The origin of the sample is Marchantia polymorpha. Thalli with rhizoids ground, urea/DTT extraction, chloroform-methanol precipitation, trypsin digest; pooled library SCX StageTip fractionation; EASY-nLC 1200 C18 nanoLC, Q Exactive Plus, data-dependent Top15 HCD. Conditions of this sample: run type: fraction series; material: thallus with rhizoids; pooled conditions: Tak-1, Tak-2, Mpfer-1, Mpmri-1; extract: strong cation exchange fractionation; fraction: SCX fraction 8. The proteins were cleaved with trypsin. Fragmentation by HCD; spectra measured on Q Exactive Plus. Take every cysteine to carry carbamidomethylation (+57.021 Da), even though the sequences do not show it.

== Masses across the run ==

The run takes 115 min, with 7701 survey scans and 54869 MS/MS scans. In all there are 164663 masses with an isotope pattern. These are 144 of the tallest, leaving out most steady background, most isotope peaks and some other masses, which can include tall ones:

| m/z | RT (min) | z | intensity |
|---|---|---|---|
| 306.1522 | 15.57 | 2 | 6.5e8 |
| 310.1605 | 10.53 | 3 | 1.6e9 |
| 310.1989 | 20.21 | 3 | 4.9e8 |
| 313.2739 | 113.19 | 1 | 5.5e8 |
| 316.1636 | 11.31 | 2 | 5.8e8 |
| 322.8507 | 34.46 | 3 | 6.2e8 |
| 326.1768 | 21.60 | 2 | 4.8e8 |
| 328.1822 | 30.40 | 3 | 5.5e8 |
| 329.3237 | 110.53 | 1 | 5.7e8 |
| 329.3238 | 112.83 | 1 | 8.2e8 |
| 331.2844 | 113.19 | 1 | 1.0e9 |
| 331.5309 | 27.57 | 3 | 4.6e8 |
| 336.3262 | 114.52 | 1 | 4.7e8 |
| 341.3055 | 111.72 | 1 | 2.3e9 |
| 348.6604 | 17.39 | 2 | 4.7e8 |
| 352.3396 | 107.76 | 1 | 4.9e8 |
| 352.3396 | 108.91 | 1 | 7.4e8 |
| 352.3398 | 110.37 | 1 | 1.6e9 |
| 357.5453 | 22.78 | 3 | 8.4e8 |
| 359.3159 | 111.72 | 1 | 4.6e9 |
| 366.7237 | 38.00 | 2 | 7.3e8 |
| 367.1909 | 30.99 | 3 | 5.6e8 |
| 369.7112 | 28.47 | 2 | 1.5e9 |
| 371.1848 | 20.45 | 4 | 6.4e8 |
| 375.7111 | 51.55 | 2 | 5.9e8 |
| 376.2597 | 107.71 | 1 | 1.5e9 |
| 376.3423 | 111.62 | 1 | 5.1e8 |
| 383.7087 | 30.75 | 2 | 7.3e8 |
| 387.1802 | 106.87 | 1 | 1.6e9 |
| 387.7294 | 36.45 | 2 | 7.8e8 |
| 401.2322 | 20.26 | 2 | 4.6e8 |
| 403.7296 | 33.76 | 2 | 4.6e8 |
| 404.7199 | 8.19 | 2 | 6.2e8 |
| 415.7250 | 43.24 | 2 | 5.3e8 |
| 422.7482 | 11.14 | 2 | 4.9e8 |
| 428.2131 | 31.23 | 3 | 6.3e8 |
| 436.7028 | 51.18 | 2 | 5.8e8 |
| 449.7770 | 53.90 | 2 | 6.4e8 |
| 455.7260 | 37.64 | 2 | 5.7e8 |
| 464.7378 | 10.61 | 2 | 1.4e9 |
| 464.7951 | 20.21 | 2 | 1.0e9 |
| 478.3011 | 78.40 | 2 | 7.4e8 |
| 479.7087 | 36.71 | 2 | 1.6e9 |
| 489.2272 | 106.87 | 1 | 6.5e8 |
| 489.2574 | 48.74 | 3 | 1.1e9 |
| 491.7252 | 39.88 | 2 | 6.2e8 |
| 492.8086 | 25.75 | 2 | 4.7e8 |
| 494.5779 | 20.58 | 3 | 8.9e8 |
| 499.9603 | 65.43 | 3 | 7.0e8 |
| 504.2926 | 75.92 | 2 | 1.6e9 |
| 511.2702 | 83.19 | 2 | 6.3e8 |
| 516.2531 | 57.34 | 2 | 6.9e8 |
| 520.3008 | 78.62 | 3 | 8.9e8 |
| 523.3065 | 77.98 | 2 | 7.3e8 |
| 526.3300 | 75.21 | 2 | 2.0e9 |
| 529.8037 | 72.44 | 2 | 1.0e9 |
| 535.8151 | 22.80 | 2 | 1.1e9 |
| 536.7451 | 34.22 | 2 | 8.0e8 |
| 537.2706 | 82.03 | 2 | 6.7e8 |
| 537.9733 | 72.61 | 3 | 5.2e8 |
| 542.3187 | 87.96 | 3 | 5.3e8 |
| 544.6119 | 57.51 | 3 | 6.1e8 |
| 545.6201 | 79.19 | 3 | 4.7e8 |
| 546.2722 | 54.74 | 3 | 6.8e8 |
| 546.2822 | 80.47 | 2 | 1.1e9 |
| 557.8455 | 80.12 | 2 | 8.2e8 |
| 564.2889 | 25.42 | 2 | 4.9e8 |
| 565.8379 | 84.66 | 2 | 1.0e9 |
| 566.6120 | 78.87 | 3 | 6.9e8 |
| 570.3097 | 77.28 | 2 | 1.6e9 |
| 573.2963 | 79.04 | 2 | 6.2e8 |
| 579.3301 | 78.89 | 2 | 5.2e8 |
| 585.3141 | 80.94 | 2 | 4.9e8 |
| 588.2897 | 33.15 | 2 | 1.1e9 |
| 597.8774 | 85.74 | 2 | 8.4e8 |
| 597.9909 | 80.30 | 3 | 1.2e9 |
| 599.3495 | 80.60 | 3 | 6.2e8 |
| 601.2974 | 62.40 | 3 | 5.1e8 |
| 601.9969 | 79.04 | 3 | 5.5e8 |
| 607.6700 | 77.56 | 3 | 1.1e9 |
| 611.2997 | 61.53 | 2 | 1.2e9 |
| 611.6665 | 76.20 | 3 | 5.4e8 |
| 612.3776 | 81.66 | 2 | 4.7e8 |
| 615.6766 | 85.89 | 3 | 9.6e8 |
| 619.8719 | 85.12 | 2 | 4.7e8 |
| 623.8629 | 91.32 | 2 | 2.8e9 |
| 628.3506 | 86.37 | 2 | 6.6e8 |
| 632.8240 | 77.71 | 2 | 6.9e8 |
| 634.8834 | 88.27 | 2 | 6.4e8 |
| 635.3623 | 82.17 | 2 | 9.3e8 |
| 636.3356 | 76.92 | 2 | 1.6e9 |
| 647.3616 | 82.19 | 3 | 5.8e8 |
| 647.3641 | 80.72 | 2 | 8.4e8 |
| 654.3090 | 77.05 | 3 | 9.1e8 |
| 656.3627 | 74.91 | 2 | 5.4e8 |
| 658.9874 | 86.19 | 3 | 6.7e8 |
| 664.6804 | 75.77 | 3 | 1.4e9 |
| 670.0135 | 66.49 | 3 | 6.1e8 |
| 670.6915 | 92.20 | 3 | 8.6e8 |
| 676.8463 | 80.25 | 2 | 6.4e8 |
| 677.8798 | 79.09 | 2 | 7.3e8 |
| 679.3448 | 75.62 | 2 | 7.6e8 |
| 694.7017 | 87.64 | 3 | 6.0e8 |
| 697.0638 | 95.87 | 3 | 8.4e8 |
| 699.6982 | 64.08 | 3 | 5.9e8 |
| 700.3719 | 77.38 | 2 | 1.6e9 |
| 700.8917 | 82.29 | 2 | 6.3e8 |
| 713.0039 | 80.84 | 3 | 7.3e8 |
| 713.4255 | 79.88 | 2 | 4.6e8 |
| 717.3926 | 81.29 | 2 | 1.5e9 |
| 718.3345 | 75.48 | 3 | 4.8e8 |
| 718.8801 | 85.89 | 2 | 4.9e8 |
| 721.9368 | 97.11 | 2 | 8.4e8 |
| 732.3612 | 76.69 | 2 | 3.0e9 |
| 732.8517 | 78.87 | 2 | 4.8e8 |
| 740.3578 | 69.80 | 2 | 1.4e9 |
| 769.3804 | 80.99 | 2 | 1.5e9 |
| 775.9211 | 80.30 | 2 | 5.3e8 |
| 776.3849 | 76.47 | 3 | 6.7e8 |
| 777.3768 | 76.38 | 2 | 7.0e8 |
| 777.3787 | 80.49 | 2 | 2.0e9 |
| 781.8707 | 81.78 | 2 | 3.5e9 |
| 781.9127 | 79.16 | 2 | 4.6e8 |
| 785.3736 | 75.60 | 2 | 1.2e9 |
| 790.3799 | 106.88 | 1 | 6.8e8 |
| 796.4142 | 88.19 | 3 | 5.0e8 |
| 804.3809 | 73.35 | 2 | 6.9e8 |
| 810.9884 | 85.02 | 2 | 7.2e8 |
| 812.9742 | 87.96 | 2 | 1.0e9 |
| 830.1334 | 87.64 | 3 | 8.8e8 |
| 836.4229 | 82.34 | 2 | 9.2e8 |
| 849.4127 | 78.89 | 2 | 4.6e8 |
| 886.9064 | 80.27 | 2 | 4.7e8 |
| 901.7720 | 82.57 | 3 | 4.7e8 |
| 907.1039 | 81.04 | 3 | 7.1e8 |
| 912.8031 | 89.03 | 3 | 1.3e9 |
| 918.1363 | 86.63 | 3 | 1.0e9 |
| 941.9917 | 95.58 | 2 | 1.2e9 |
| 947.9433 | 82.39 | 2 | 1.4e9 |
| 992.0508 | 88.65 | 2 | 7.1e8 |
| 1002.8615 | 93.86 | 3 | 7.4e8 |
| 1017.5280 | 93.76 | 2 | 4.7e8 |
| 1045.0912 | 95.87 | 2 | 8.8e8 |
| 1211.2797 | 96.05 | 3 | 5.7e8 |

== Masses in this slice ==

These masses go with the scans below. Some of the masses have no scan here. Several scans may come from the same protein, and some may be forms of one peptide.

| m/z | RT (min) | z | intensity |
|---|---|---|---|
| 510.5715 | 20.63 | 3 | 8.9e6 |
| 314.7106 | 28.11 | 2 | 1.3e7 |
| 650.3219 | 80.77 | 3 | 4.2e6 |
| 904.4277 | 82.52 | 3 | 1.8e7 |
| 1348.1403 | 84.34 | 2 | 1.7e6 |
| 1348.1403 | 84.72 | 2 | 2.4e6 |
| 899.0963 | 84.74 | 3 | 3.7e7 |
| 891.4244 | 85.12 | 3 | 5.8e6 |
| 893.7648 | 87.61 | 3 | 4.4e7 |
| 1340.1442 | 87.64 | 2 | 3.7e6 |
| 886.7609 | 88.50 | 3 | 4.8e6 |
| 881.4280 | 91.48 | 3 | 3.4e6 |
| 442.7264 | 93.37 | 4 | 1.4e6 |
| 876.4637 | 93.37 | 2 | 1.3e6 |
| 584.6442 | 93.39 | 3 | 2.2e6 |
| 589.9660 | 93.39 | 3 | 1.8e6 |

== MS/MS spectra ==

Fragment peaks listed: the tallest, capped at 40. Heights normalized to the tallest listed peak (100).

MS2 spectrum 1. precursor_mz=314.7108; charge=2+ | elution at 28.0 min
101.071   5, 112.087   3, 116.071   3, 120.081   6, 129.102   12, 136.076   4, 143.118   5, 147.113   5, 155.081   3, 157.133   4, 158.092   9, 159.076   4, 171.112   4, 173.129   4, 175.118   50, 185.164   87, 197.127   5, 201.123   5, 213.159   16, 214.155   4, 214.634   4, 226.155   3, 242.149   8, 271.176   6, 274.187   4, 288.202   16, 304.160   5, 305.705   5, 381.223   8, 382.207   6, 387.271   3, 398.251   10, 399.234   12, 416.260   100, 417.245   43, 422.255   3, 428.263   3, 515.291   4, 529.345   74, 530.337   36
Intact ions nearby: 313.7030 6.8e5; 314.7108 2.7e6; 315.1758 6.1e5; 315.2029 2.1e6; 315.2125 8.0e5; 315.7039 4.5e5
Assignments: none made
Peptide: unassigned

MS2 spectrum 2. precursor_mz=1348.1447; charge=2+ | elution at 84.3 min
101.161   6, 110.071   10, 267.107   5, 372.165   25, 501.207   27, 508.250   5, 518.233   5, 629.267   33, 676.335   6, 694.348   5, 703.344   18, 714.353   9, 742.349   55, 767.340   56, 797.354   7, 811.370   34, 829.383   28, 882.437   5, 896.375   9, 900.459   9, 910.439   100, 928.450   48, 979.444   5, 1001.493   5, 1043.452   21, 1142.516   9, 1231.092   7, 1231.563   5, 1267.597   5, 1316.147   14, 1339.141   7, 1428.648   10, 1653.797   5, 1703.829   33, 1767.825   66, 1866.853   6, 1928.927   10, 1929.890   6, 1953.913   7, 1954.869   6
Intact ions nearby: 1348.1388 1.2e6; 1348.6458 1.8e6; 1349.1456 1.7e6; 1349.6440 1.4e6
Assignments:
y7+ 767.340
y8+ 896.375
y9+ 1043.452
y10+ 1142.516
y13+ 1428.648
y16+ 1767.825
y18+ 1953.913
y22++ 1231.092
b3+ 372.165
b4+ 501.207
b5+ 629.267
b6+ 742.349
b7+ 829.383
b8+ 928.450
b16++ 900.459
b17+ 1928.927
y7-CH4SO+ 703.344
y16-CH4SO+ 1703.829
b7-H2O+ 811.370
b8-H2O+ 910.439
b12-NH3++ 676.335
a6+ 714.353
prec-H2O++ 1339.141
internal-HE 267.107
internal-HEQL 508.250
H immonium 110.071
Peptide: AYHEQLSVPEITNAVFEPSSMM(+15.99)AK
Estimated confidence: uncertain
Lower-ranked matches: AYHEQLSVPEITNAVFEPSSM(+15.99)MAK, uncertain
Source protein: a variant or close relative of Tubulin alpha chain (AXG93_3911s1160, A0A176W312)

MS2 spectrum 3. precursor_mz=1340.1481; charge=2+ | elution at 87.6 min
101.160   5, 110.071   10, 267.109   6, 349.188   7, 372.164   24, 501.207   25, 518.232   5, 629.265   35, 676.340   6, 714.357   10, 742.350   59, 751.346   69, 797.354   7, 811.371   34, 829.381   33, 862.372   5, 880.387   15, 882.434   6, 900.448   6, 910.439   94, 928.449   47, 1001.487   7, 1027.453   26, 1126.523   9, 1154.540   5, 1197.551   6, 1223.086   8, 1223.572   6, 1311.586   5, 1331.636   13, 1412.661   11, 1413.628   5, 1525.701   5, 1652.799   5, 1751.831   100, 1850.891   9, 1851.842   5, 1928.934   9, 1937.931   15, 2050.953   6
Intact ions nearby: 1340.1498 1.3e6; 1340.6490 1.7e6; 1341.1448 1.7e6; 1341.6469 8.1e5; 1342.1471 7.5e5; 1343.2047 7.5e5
Assignments:
y3+ 349.188
y7+ 751.346
y8+ 880.387
y9+ 1027.453
y10+ 1126.523
y11+ 1197.551
y13+ 1412.661
y16+ 1751.831
y17+ 1850.891
y18+ 1937.931
y22++ 1223.086
b3+ 372.164
b4+ 501.207
b5+ 629.265
b6+ 742.350
b7+ 829.381
b8+ 928.449
b10+ 1154.540
b16++ 900.448
b17+ 1928.934
y8-H2O+ 862.372
b7-H2O+ 811.371
b8-H2O+ 910.439
a6+ 714.357
prec-NH3++ 1331.636
internal-HE 267.109
H immonium 110.071
Peptide: AYHEQLSVPEITNAVFEPSSMMAK
Estimated confidence: secure
Source protein: a variant or close relative of Tubulin alpha chain (AXG93_3911s1160, A0A176W312)

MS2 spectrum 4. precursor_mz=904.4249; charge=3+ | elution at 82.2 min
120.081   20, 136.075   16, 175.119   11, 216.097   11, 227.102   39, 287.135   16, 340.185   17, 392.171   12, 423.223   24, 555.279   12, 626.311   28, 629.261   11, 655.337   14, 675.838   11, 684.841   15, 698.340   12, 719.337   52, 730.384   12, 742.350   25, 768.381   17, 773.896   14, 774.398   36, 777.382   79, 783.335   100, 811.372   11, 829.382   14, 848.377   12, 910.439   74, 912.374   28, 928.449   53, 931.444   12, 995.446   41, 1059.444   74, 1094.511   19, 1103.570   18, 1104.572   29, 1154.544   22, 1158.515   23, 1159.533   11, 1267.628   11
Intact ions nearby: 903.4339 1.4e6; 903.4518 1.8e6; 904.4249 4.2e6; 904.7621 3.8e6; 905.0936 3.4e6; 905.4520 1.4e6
Compared with scan 3, this peptide measures about 31.97 Da heavier. Recurring here: that scan's b5+, b6+, b7+, b8+ and b10+. Moved by the same mass: scan 3's y7+ to 783.335, y8+ to 912.374, y9+ to 1059.444, y10+ to 1158.515.
Assignments:
y7+ 783.335
y7++ 392.171
y8+ 912.374
y9+ 1059.444
y10+ 1158.515
b5+ 629.261
b6+ 742.350
b7+ 829.382
b8+ 928.449
b10+ 1154.544
b11+ 1267.628
b12++ 684.841
b14++ 777.382
y7-CH4SO+ 719.337
y8-CH4SO+ 848.377
y9-CH4SO+ 995.446
y10-CH4SO+ 1094.511
b7-H2O+ 811.372
b8-H2O+ 910.439
b12-H2O++ 675.838
b14-H2O++ 768.381
internal-TN 216.097
internal-PE 227.102
internal-TNA 287.135
internal-PEI 340.185
internal-PEITN 555.279
internal-PEITNA 626.311
F immonium 120.081
Y immonium 136.075
Peptide: AYHEQLSVPEITNAVFEPSSM(+15.99)M(+15.99)AK
Estimated confidence: probable
Source protein: a variant or close relative of Tubulin alpha chain (AXG93_3911s1160, A0A176W312)

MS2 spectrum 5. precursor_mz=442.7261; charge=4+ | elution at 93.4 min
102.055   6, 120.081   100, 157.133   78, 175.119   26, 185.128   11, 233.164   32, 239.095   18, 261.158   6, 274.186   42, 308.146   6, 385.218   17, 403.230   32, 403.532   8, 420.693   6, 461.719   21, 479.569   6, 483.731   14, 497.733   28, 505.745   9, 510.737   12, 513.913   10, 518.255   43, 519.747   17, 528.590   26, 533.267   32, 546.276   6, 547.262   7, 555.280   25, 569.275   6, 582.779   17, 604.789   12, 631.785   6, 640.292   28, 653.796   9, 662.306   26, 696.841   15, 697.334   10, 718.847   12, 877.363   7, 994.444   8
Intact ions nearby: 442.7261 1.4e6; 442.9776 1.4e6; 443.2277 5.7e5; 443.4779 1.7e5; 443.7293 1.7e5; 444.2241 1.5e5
Assignments:
y1+ 175.119
y2+ 274.186
y3+ 403.230
y4+ 518.255
y10++ 604.789
y11++ 662.306
y12++ 718.847
b2+ 185.128
y3-H2O+ 385.218
y11-NH3++ 653.796
a2+ 157.133
internal-IF-CO 233.164
internal-IF 261.158
E immonium 102.055
F immonium 120.081
Peptide: AIFLDLEPTVIDEVR + a calcium ion in place of two protons (+37.947 Da) (site open)
Estimated confidence: probable
Source protein: a variant or close relative of Tubulin alpha chain (AXG93_3911s1160, A0A176W312)

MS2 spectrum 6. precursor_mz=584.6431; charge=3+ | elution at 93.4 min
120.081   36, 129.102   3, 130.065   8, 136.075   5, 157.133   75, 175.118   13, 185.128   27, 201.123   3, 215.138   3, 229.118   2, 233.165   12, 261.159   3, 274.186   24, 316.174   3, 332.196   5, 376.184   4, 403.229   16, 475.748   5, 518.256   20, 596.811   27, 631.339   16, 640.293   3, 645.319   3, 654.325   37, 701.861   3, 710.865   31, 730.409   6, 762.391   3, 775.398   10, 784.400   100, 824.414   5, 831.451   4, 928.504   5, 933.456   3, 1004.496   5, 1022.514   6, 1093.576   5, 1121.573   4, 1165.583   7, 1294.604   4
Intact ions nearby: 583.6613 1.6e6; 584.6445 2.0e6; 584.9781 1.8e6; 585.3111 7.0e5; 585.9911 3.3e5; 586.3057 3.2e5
Relative to scan 5, the neutral mass is about 15.97 Da lighter. Recurring here: scan 5's b2+, y1+, y2+, y3+ and y4+. Moved by the same mass, divided by the ion's charge: that scan's y10++ to 596.811, y11++ to 654.325, y12++ to 710.865.
Assignments:
y1+ 175.118
y2+ 274.186
y3+ 403.229
y4+ 518.256
y5+ 631.339
y5++ 316.174
y6+ 730.409
y7+ 831.451
y8+ 928.504
y10++ 596.811
y11++ 654.325
y12++ 710.865
y13++ 784.400
b2+ 185.128
b3+ 332.196
b7+ 824.414
b9+ 1022.514
b10+ 1121.573
y11-H2O++ 645.319
y12-H2O++ 701.861
y13-H2O++ 775.398
b9-H2O+ 1004.496
a2+ 157.133
internal-TV 201.123
internal-LD 229.118
internal-IF-CO 233.165
internal-IF 261.159
internal-FLD 376.184
F immonium 120.081
Peptide: AIFLDLEPTVIDEVR + a sodium ion in place of a proton (+21.982 Da) (site open)
Estimated confidence: probable
Source protein: a variant or close relative of Tubulin alpha chain (AXG93_3911s1160, A0A176W312)

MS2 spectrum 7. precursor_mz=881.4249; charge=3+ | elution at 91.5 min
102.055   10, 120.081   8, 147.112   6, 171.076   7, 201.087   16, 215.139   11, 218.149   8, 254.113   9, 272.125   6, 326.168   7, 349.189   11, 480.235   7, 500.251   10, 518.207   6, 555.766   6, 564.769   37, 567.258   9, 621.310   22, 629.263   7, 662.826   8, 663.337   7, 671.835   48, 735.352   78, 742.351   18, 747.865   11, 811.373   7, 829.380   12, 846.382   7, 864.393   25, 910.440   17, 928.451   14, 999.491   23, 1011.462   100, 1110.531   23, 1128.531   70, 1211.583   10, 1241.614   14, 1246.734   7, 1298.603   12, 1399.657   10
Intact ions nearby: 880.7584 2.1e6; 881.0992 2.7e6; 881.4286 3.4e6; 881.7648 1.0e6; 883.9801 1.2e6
Assignments:
y1+ 147.112
y2+ 218.149
y3+ 349.189
y4+ 480.235
y5+ 567.258
y7+ 735.352
y8+ 864.393
y9+ 1011.462
y10+ 1110.531
y10++ 555.766
y11+ 1211.583
y12+ 1298.603
y13+ 1399.657
b5+ 629.263
b6+ 742.351
b7+ 829.380
b8+ 928.451
b9+ 999.491
b9++ 500.251
b10+ 1128.531
b10++ 564.769
b11+ 1241.614
b11++ 621.310
b12++ 671.835
y8-H2O+ 846.382
y14-H2O++ 747.865
b7-H2O+ 811.373
b8-H2O+ 910.440
b12-H2O++ 662.826
internal-AE 201.087
internal-IT 215.139
internal-PASMM 518.207
E immonium 102.055
F immonium 120.081
Peptide: AYHEQLSVAEITSTVFEPASMMAK selected as M+2
Estimated confidence: probable
Source protein: a variant or close relative of Tubulin alpha chain (AXG93_3911s1160, A0A176W312)

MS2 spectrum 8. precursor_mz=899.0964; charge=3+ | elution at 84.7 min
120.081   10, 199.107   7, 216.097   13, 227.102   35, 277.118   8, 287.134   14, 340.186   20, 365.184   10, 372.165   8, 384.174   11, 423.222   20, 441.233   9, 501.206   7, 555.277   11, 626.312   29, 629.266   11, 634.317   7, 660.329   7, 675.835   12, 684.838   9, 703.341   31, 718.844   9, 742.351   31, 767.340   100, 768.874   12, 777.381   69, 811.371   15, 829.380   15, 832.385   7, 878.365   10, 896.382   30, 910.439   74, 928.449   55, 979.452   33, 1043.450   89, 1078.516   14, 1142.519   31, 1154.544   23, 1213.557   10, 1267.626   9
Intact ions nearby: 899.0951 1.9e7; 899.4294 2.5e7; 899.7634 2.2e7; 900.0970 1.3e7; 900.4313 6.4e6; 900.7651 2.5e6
Relative to scan 4, the neutral mass is about 15.99 Da lighter. Recurring here: scan 4's b5+, b6+, b7+, b8+, b10+, b11+, b12++ and b14++. Moved by the same mass, divided by the ion's charge: scan 4's y7+ to 767.340, y7++ to 384.174, y8+ to 896.382, y9+ to 1043.450, y10+ to 1142.519.
Assignments:
y3+ 365.184
y7+ 767.340
y7++ 384.174
y8+ 896.382
y9+ 1043.450
y10+ 1142.519
y11+ 1213.557
b3+ 372.165
b4+ 501.206
b5+ 629.266
b6+ 742.351
b7+ 829.380
b8+ 928.449
b10+ 1154.544
b11+ 1267.626
b11++ 634.317
b12++ 684.838
b14++ 777.381
y7-CH4SO+ 703.341
y8-CH4SO+ 832.385
y8-H2O+ 878.365
y9-CH4SO+ 979.452
y10-CH4SO+ 1078.516
b7-H2O+ 811.371
b8-H2O+ 910.439
b12-H2O++ 675.835
b14-NH3++ 768.874
internal-PE-CO 199.107
internal-TN 216.097
internal-PE 227.102
internal-FE 277.118
internal-TNA 287.134
internal-PEI 340.186
internal-PEIT 441.233
internal-PEITN 555.277
internal-PEITNA 626.312
F immonium 120.081
Peptide: AYHEQLSVPEITNAVFEPSSMM(+15.99)AK
Estimated confidence: probable
Lower-ranked matches: AYHEQLSVPEITNAVFEPSSM(+15.99)MAK, outside chance
Source protein: a variant or close relative of Tubulin alpha chain (AXG93_3911s1160, A0A176W312)

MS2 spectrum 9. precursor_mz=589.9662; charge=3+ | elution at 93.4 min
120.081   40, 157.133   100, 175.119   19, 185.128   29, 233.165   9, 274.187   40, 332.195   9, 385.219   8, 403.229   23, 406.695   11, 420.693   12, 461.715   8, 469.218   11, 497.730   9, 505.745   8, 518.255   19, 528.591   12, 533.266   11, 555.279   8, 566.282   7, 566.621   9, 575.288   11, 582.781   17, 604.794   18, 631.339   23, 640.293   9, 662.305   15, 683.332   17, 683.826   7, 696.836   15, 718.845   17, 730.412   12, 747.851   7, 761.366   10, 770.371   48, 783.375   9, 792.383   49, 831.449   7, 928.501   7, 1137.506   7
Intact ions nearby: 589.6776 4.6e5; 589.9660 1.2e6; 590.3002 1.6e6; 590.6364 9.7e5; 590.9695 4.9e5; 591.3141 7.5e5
The same neutral mass as scan 5, at another charge and at about the same time. A modification may sit on another residue here, which would move the fragments between the two sites. The peaks in common include scan 5's b2+, y1+, y2+, y3+, y4+, y11++ and y12++.
Assignments:
y1+ 175.119
y2+ 274.187
y3+ 403.229
y4+ 518.255
y5+ 631.339
y6+ 730.412
y7+ 831.449
y8+ 928.501
y11++ 662.305
y12++ 718.845
y13++ 792.383
y13+++ 528.591
y14+++ 566.282
b2+ 185.128
b3+ 332.195
y3-H2O+ 385.219
y13-H2O++ 783.375
a2+ 157.133
F immonium 120.081
y14+++ M+1 566.621
Peptide: AIFLDLEPTVIDEVR with a calcium ion in place of two protons (+37.947 Da); the site is not settled
Estimated confidence: probable
Source protein: a variant or close relative of Tubulin alpha chain (AXG93_3911s1160, A0A176W312)

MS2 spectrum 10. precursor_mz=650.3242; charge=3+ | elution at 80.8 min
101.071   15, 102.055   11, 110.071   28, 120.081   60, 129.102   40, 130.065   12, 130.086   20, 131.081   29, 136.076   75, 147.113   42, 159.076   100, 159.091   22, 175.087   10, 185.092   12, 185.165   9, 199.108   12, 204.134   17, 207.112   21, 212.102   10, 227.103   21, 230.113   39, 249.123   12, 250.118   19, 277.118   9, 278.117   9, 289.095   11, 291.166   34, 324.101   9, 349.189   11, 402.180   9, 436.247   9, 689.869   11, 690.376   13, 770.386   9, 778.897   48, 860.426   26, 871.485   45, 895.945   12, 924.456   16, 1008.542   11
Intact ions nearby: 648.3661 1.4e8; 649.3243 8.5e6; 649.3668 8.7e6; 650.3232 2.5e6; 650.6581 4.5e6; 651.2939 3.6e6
Assignments:
y1+ 147.113
y2+ 204.134
y3+ 291.166
y8+ 871.485
y8++ 436.247
y9+ 1008.542
y13++ 778.897
y14++ 860.426
y15++ 895.945
y16++ 924.456
b2+ 159.076
b3+ 230.113
y1-H2O+ 129.102
y1-NH3+ 130.086
y12-H2O++ 689.869
y13-NH3++ 770.386
b3-H2O+ 212.102
a2+ 131.081
internal-PE-CO 199.108
internal-PE 227.103
internal-CQ 289.095
internal-YC 324.101
internal-CQL 402.180
Q immonium 101.071
E immonium 102.055
H immonium 110.071
F immonium 120.081
Y immonium 136.076
y12-H2O++ M+1 690.376
Peptide: TGAYCQLFHPEQLISGK
Estimated confidence: secure
Source protein: a variant or close relative of Tubulin alpha chain (AXG93_3911s1160, A0A176W312)

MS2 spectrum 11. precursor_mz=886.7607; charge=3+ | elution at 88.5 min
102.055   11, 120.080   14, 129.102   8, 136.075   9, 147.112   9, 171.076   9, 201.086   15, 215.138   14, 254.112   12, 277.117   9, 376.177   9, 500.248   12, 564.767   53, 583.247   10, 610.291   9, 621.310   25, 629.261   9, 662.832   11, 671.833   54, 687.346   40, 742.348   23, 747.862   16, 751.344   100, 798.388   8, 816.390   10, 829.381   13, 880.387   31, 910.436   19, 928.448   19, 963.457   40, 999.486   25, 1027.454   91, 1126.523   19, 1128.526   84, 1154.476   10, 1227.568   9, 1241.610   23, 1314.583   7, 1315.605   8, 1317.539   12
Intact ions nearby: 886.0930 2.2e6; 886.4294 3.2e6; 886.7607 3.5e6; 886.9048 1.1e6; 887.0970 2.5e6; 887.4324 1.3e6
Assignments:
y1+ 147.112
y7+ 751.344
y7++ 376.177
y8+ 880.387
y9+ 1027.454
y10+ 1126.523
y11+ 1227.568
b5+ 629.261
b6+ 742.348
b7+ 829.381
b8+ 928.448
b9+ 999.486
b9++ 500.248
b10+ 1128.526
b10++ 564.767
b11+ 1241.610
b11++ 621.310
b12++ 671.833
y1-H2O+ 129.102
y7-CH4SO+ 687.346
y8-CH4SO+ 816.390
y9-CH4SO+ 963.457
b8-H2O+ 910.436
b12-H2O++ 662.832
internal-AE 201.086
internal-IT 215.138
internal-FE 277.117
E immonium 102.055
F immonium 120.080
Y immonium 136.075
Peptide: AYHEQLSVAEITSTVFEPASM(+15.99)MAK selected as M+2
Estimated confidence: uncertain
Lower-ranked matches: AYHEQLSVAEITSTVFEPASMM(+15.99)AK selected as M+2, uncertain
Source protein: a variant or close relative of Tubulin alpha chain (AXG93_3911s1160, A0A176W312)

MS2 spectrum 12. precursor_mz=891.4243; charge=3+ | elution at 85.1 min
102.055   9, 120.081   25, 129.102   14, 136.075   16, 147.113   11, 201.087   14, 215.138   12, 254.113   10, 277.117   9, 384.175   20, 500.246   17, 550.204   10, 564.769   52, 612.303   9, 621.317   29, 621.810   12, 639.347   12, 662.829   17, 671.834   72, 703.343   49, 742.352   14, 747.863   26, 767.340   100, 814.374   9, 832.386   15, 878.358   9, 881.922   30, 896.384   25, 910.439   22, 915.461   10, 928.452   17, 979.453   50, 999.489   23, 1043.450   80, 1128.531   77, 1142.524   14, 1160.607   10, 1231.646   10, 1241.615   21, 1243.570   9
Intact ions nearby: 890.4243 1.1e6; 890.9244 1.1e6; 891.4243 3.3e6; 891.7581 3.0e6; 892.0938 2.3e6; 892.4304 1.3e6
Assignments:
y1+ 147.113
y7+ 767.340
y7++ 384.175
y8+ 896.384
y9+ 1043.450
y10+ 1142.524
y11+ 1243.570
b6+ 742.352
b8+ 928.452
b9+ 999.489
b9++ 500.246
b10+ 1128.531
b10++ 564.769
b11+ 1241.615
b11++ 621.317
b12++ 671.834
y1-H2O+ 129.102
y7-CH4SO+ 703.343
y8-CH4SO+ 832.386
y9-CH4SO+ 979.453
b8-H2O+ 910.439
b11-H2O++ 612.303
b12-H2O++ 662.829
internal-AE 201.087
internal-IT 215.138
internal-FE 277.117
E immonium 102.055
F immonium 120.081
Y immonium 136.075
Peptide: AYHEQLSVAEITSTVFEPASM(+15.99)M(+15.99)AK
Estimated confidence: secure
Source protein: a variant or close relative of Tubulin alpha chain (AXG93_3911s1160, A0A176W312)

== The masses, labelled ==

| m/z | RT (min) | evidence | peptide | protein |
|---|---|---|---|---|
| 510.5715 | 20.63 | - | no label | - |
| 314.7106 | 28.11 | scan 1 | no label | - |
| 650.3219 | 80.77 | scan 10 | TGAYCQLFHPEQLISGK | a variant or close relative of Tubulin alpha chain (A0A176W312) |
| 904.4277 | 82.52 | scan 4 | AYHEQLSVPEITNAVFEPSSM(+15.99)M(+15.99)AK | a variant or close relative of Tubulin alpha chain (A0A176W312) |
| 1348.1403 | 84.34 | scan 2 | AYHEQLSVPEITNAVFEPSSMM(+15.99)AK (site uncertain) | a variant or close relative of Tubulin alpha chain (A0A176W312) |
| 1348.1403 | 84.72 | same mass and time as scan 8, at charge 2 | AYHEQLSVPEITNAVFEPSSMM(+15.99)AK (site uncertain) | a variant or close relative of Tubulin alpha chain (A0A176W312) |
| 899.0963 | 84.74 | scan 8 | AYHEQLSVPEITNAVFEPSSMM(+15.99)AK (site uncertain) | a variant or close relative of Tubulin alpha chain (A0A176W312) |
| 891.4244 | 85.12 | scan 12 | AYHEQLSVAEITSTVFEPASM(+15.99)M(+15.99)AK | a variant or close relative of Tubulin alpha chain (A0A176W312) |
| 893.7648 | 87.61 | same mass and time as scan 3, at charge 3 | AYHEQLSVPEITNAVFEPSSMMAK | a variant or close relative of Tubulin alpha chain (A0A176W312) |
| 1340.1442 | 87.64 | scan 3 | AYHEQLSVPEITNAVFEPSSMMAK | a variant or close relative of Tubulin alpha chain (A0A176W312) |
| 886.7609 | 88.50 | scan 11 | AYHEQLSVAEITSTVFEPASM(+15.99)MAK selected as M+2 (site uncertain) | a variant or close relative of Tubulin alpha chain (A0A176W312) |
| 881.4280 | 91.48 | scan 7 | AYHEQLSVAEITSTVFEPASMMAK selected as M+2 | a variant or close relative of Tubulin alpha chain (A0A176W312) |
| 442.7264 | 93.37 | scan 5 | AIFLDLEPTVIDEVR, carrying a calcium ion in place of two protons (+37.947 Da) at an undetermined site | a variant or close relative of Tubulin alpha chain (A0A176W312) |
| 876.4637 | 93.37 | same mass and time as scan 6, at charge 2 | AIFLDLEPTVIDEVR, carrying a sodium ion in place of a proton (+21.982 Da) at an undetermined site | a variant or close relative of Tubulin alpha chain (A0A176W312) |
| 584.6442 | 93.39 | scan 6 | AIFLDLEPTVIDEVR + a sodium ion in place of a proton (+21.982 Da) (site open) | a variant or close relative of Tubulin alpha chain (A0A176W312) |
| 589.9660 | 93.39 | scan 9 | AIFLDLEPTVIDEVR + a calcium ion in place of two protons (+37.947 Da) (site open) | a variant or close relative of Tubulin alpha chain (A0A176W312) |

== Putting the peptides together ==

- Scans 2, 3, 4, 5, 6, 7, 8, 9, 10, 11 and 12: 4 peptides of Tubulin alpha chain (AXG93_3911s1160, A0A176W312) or of its close relatives.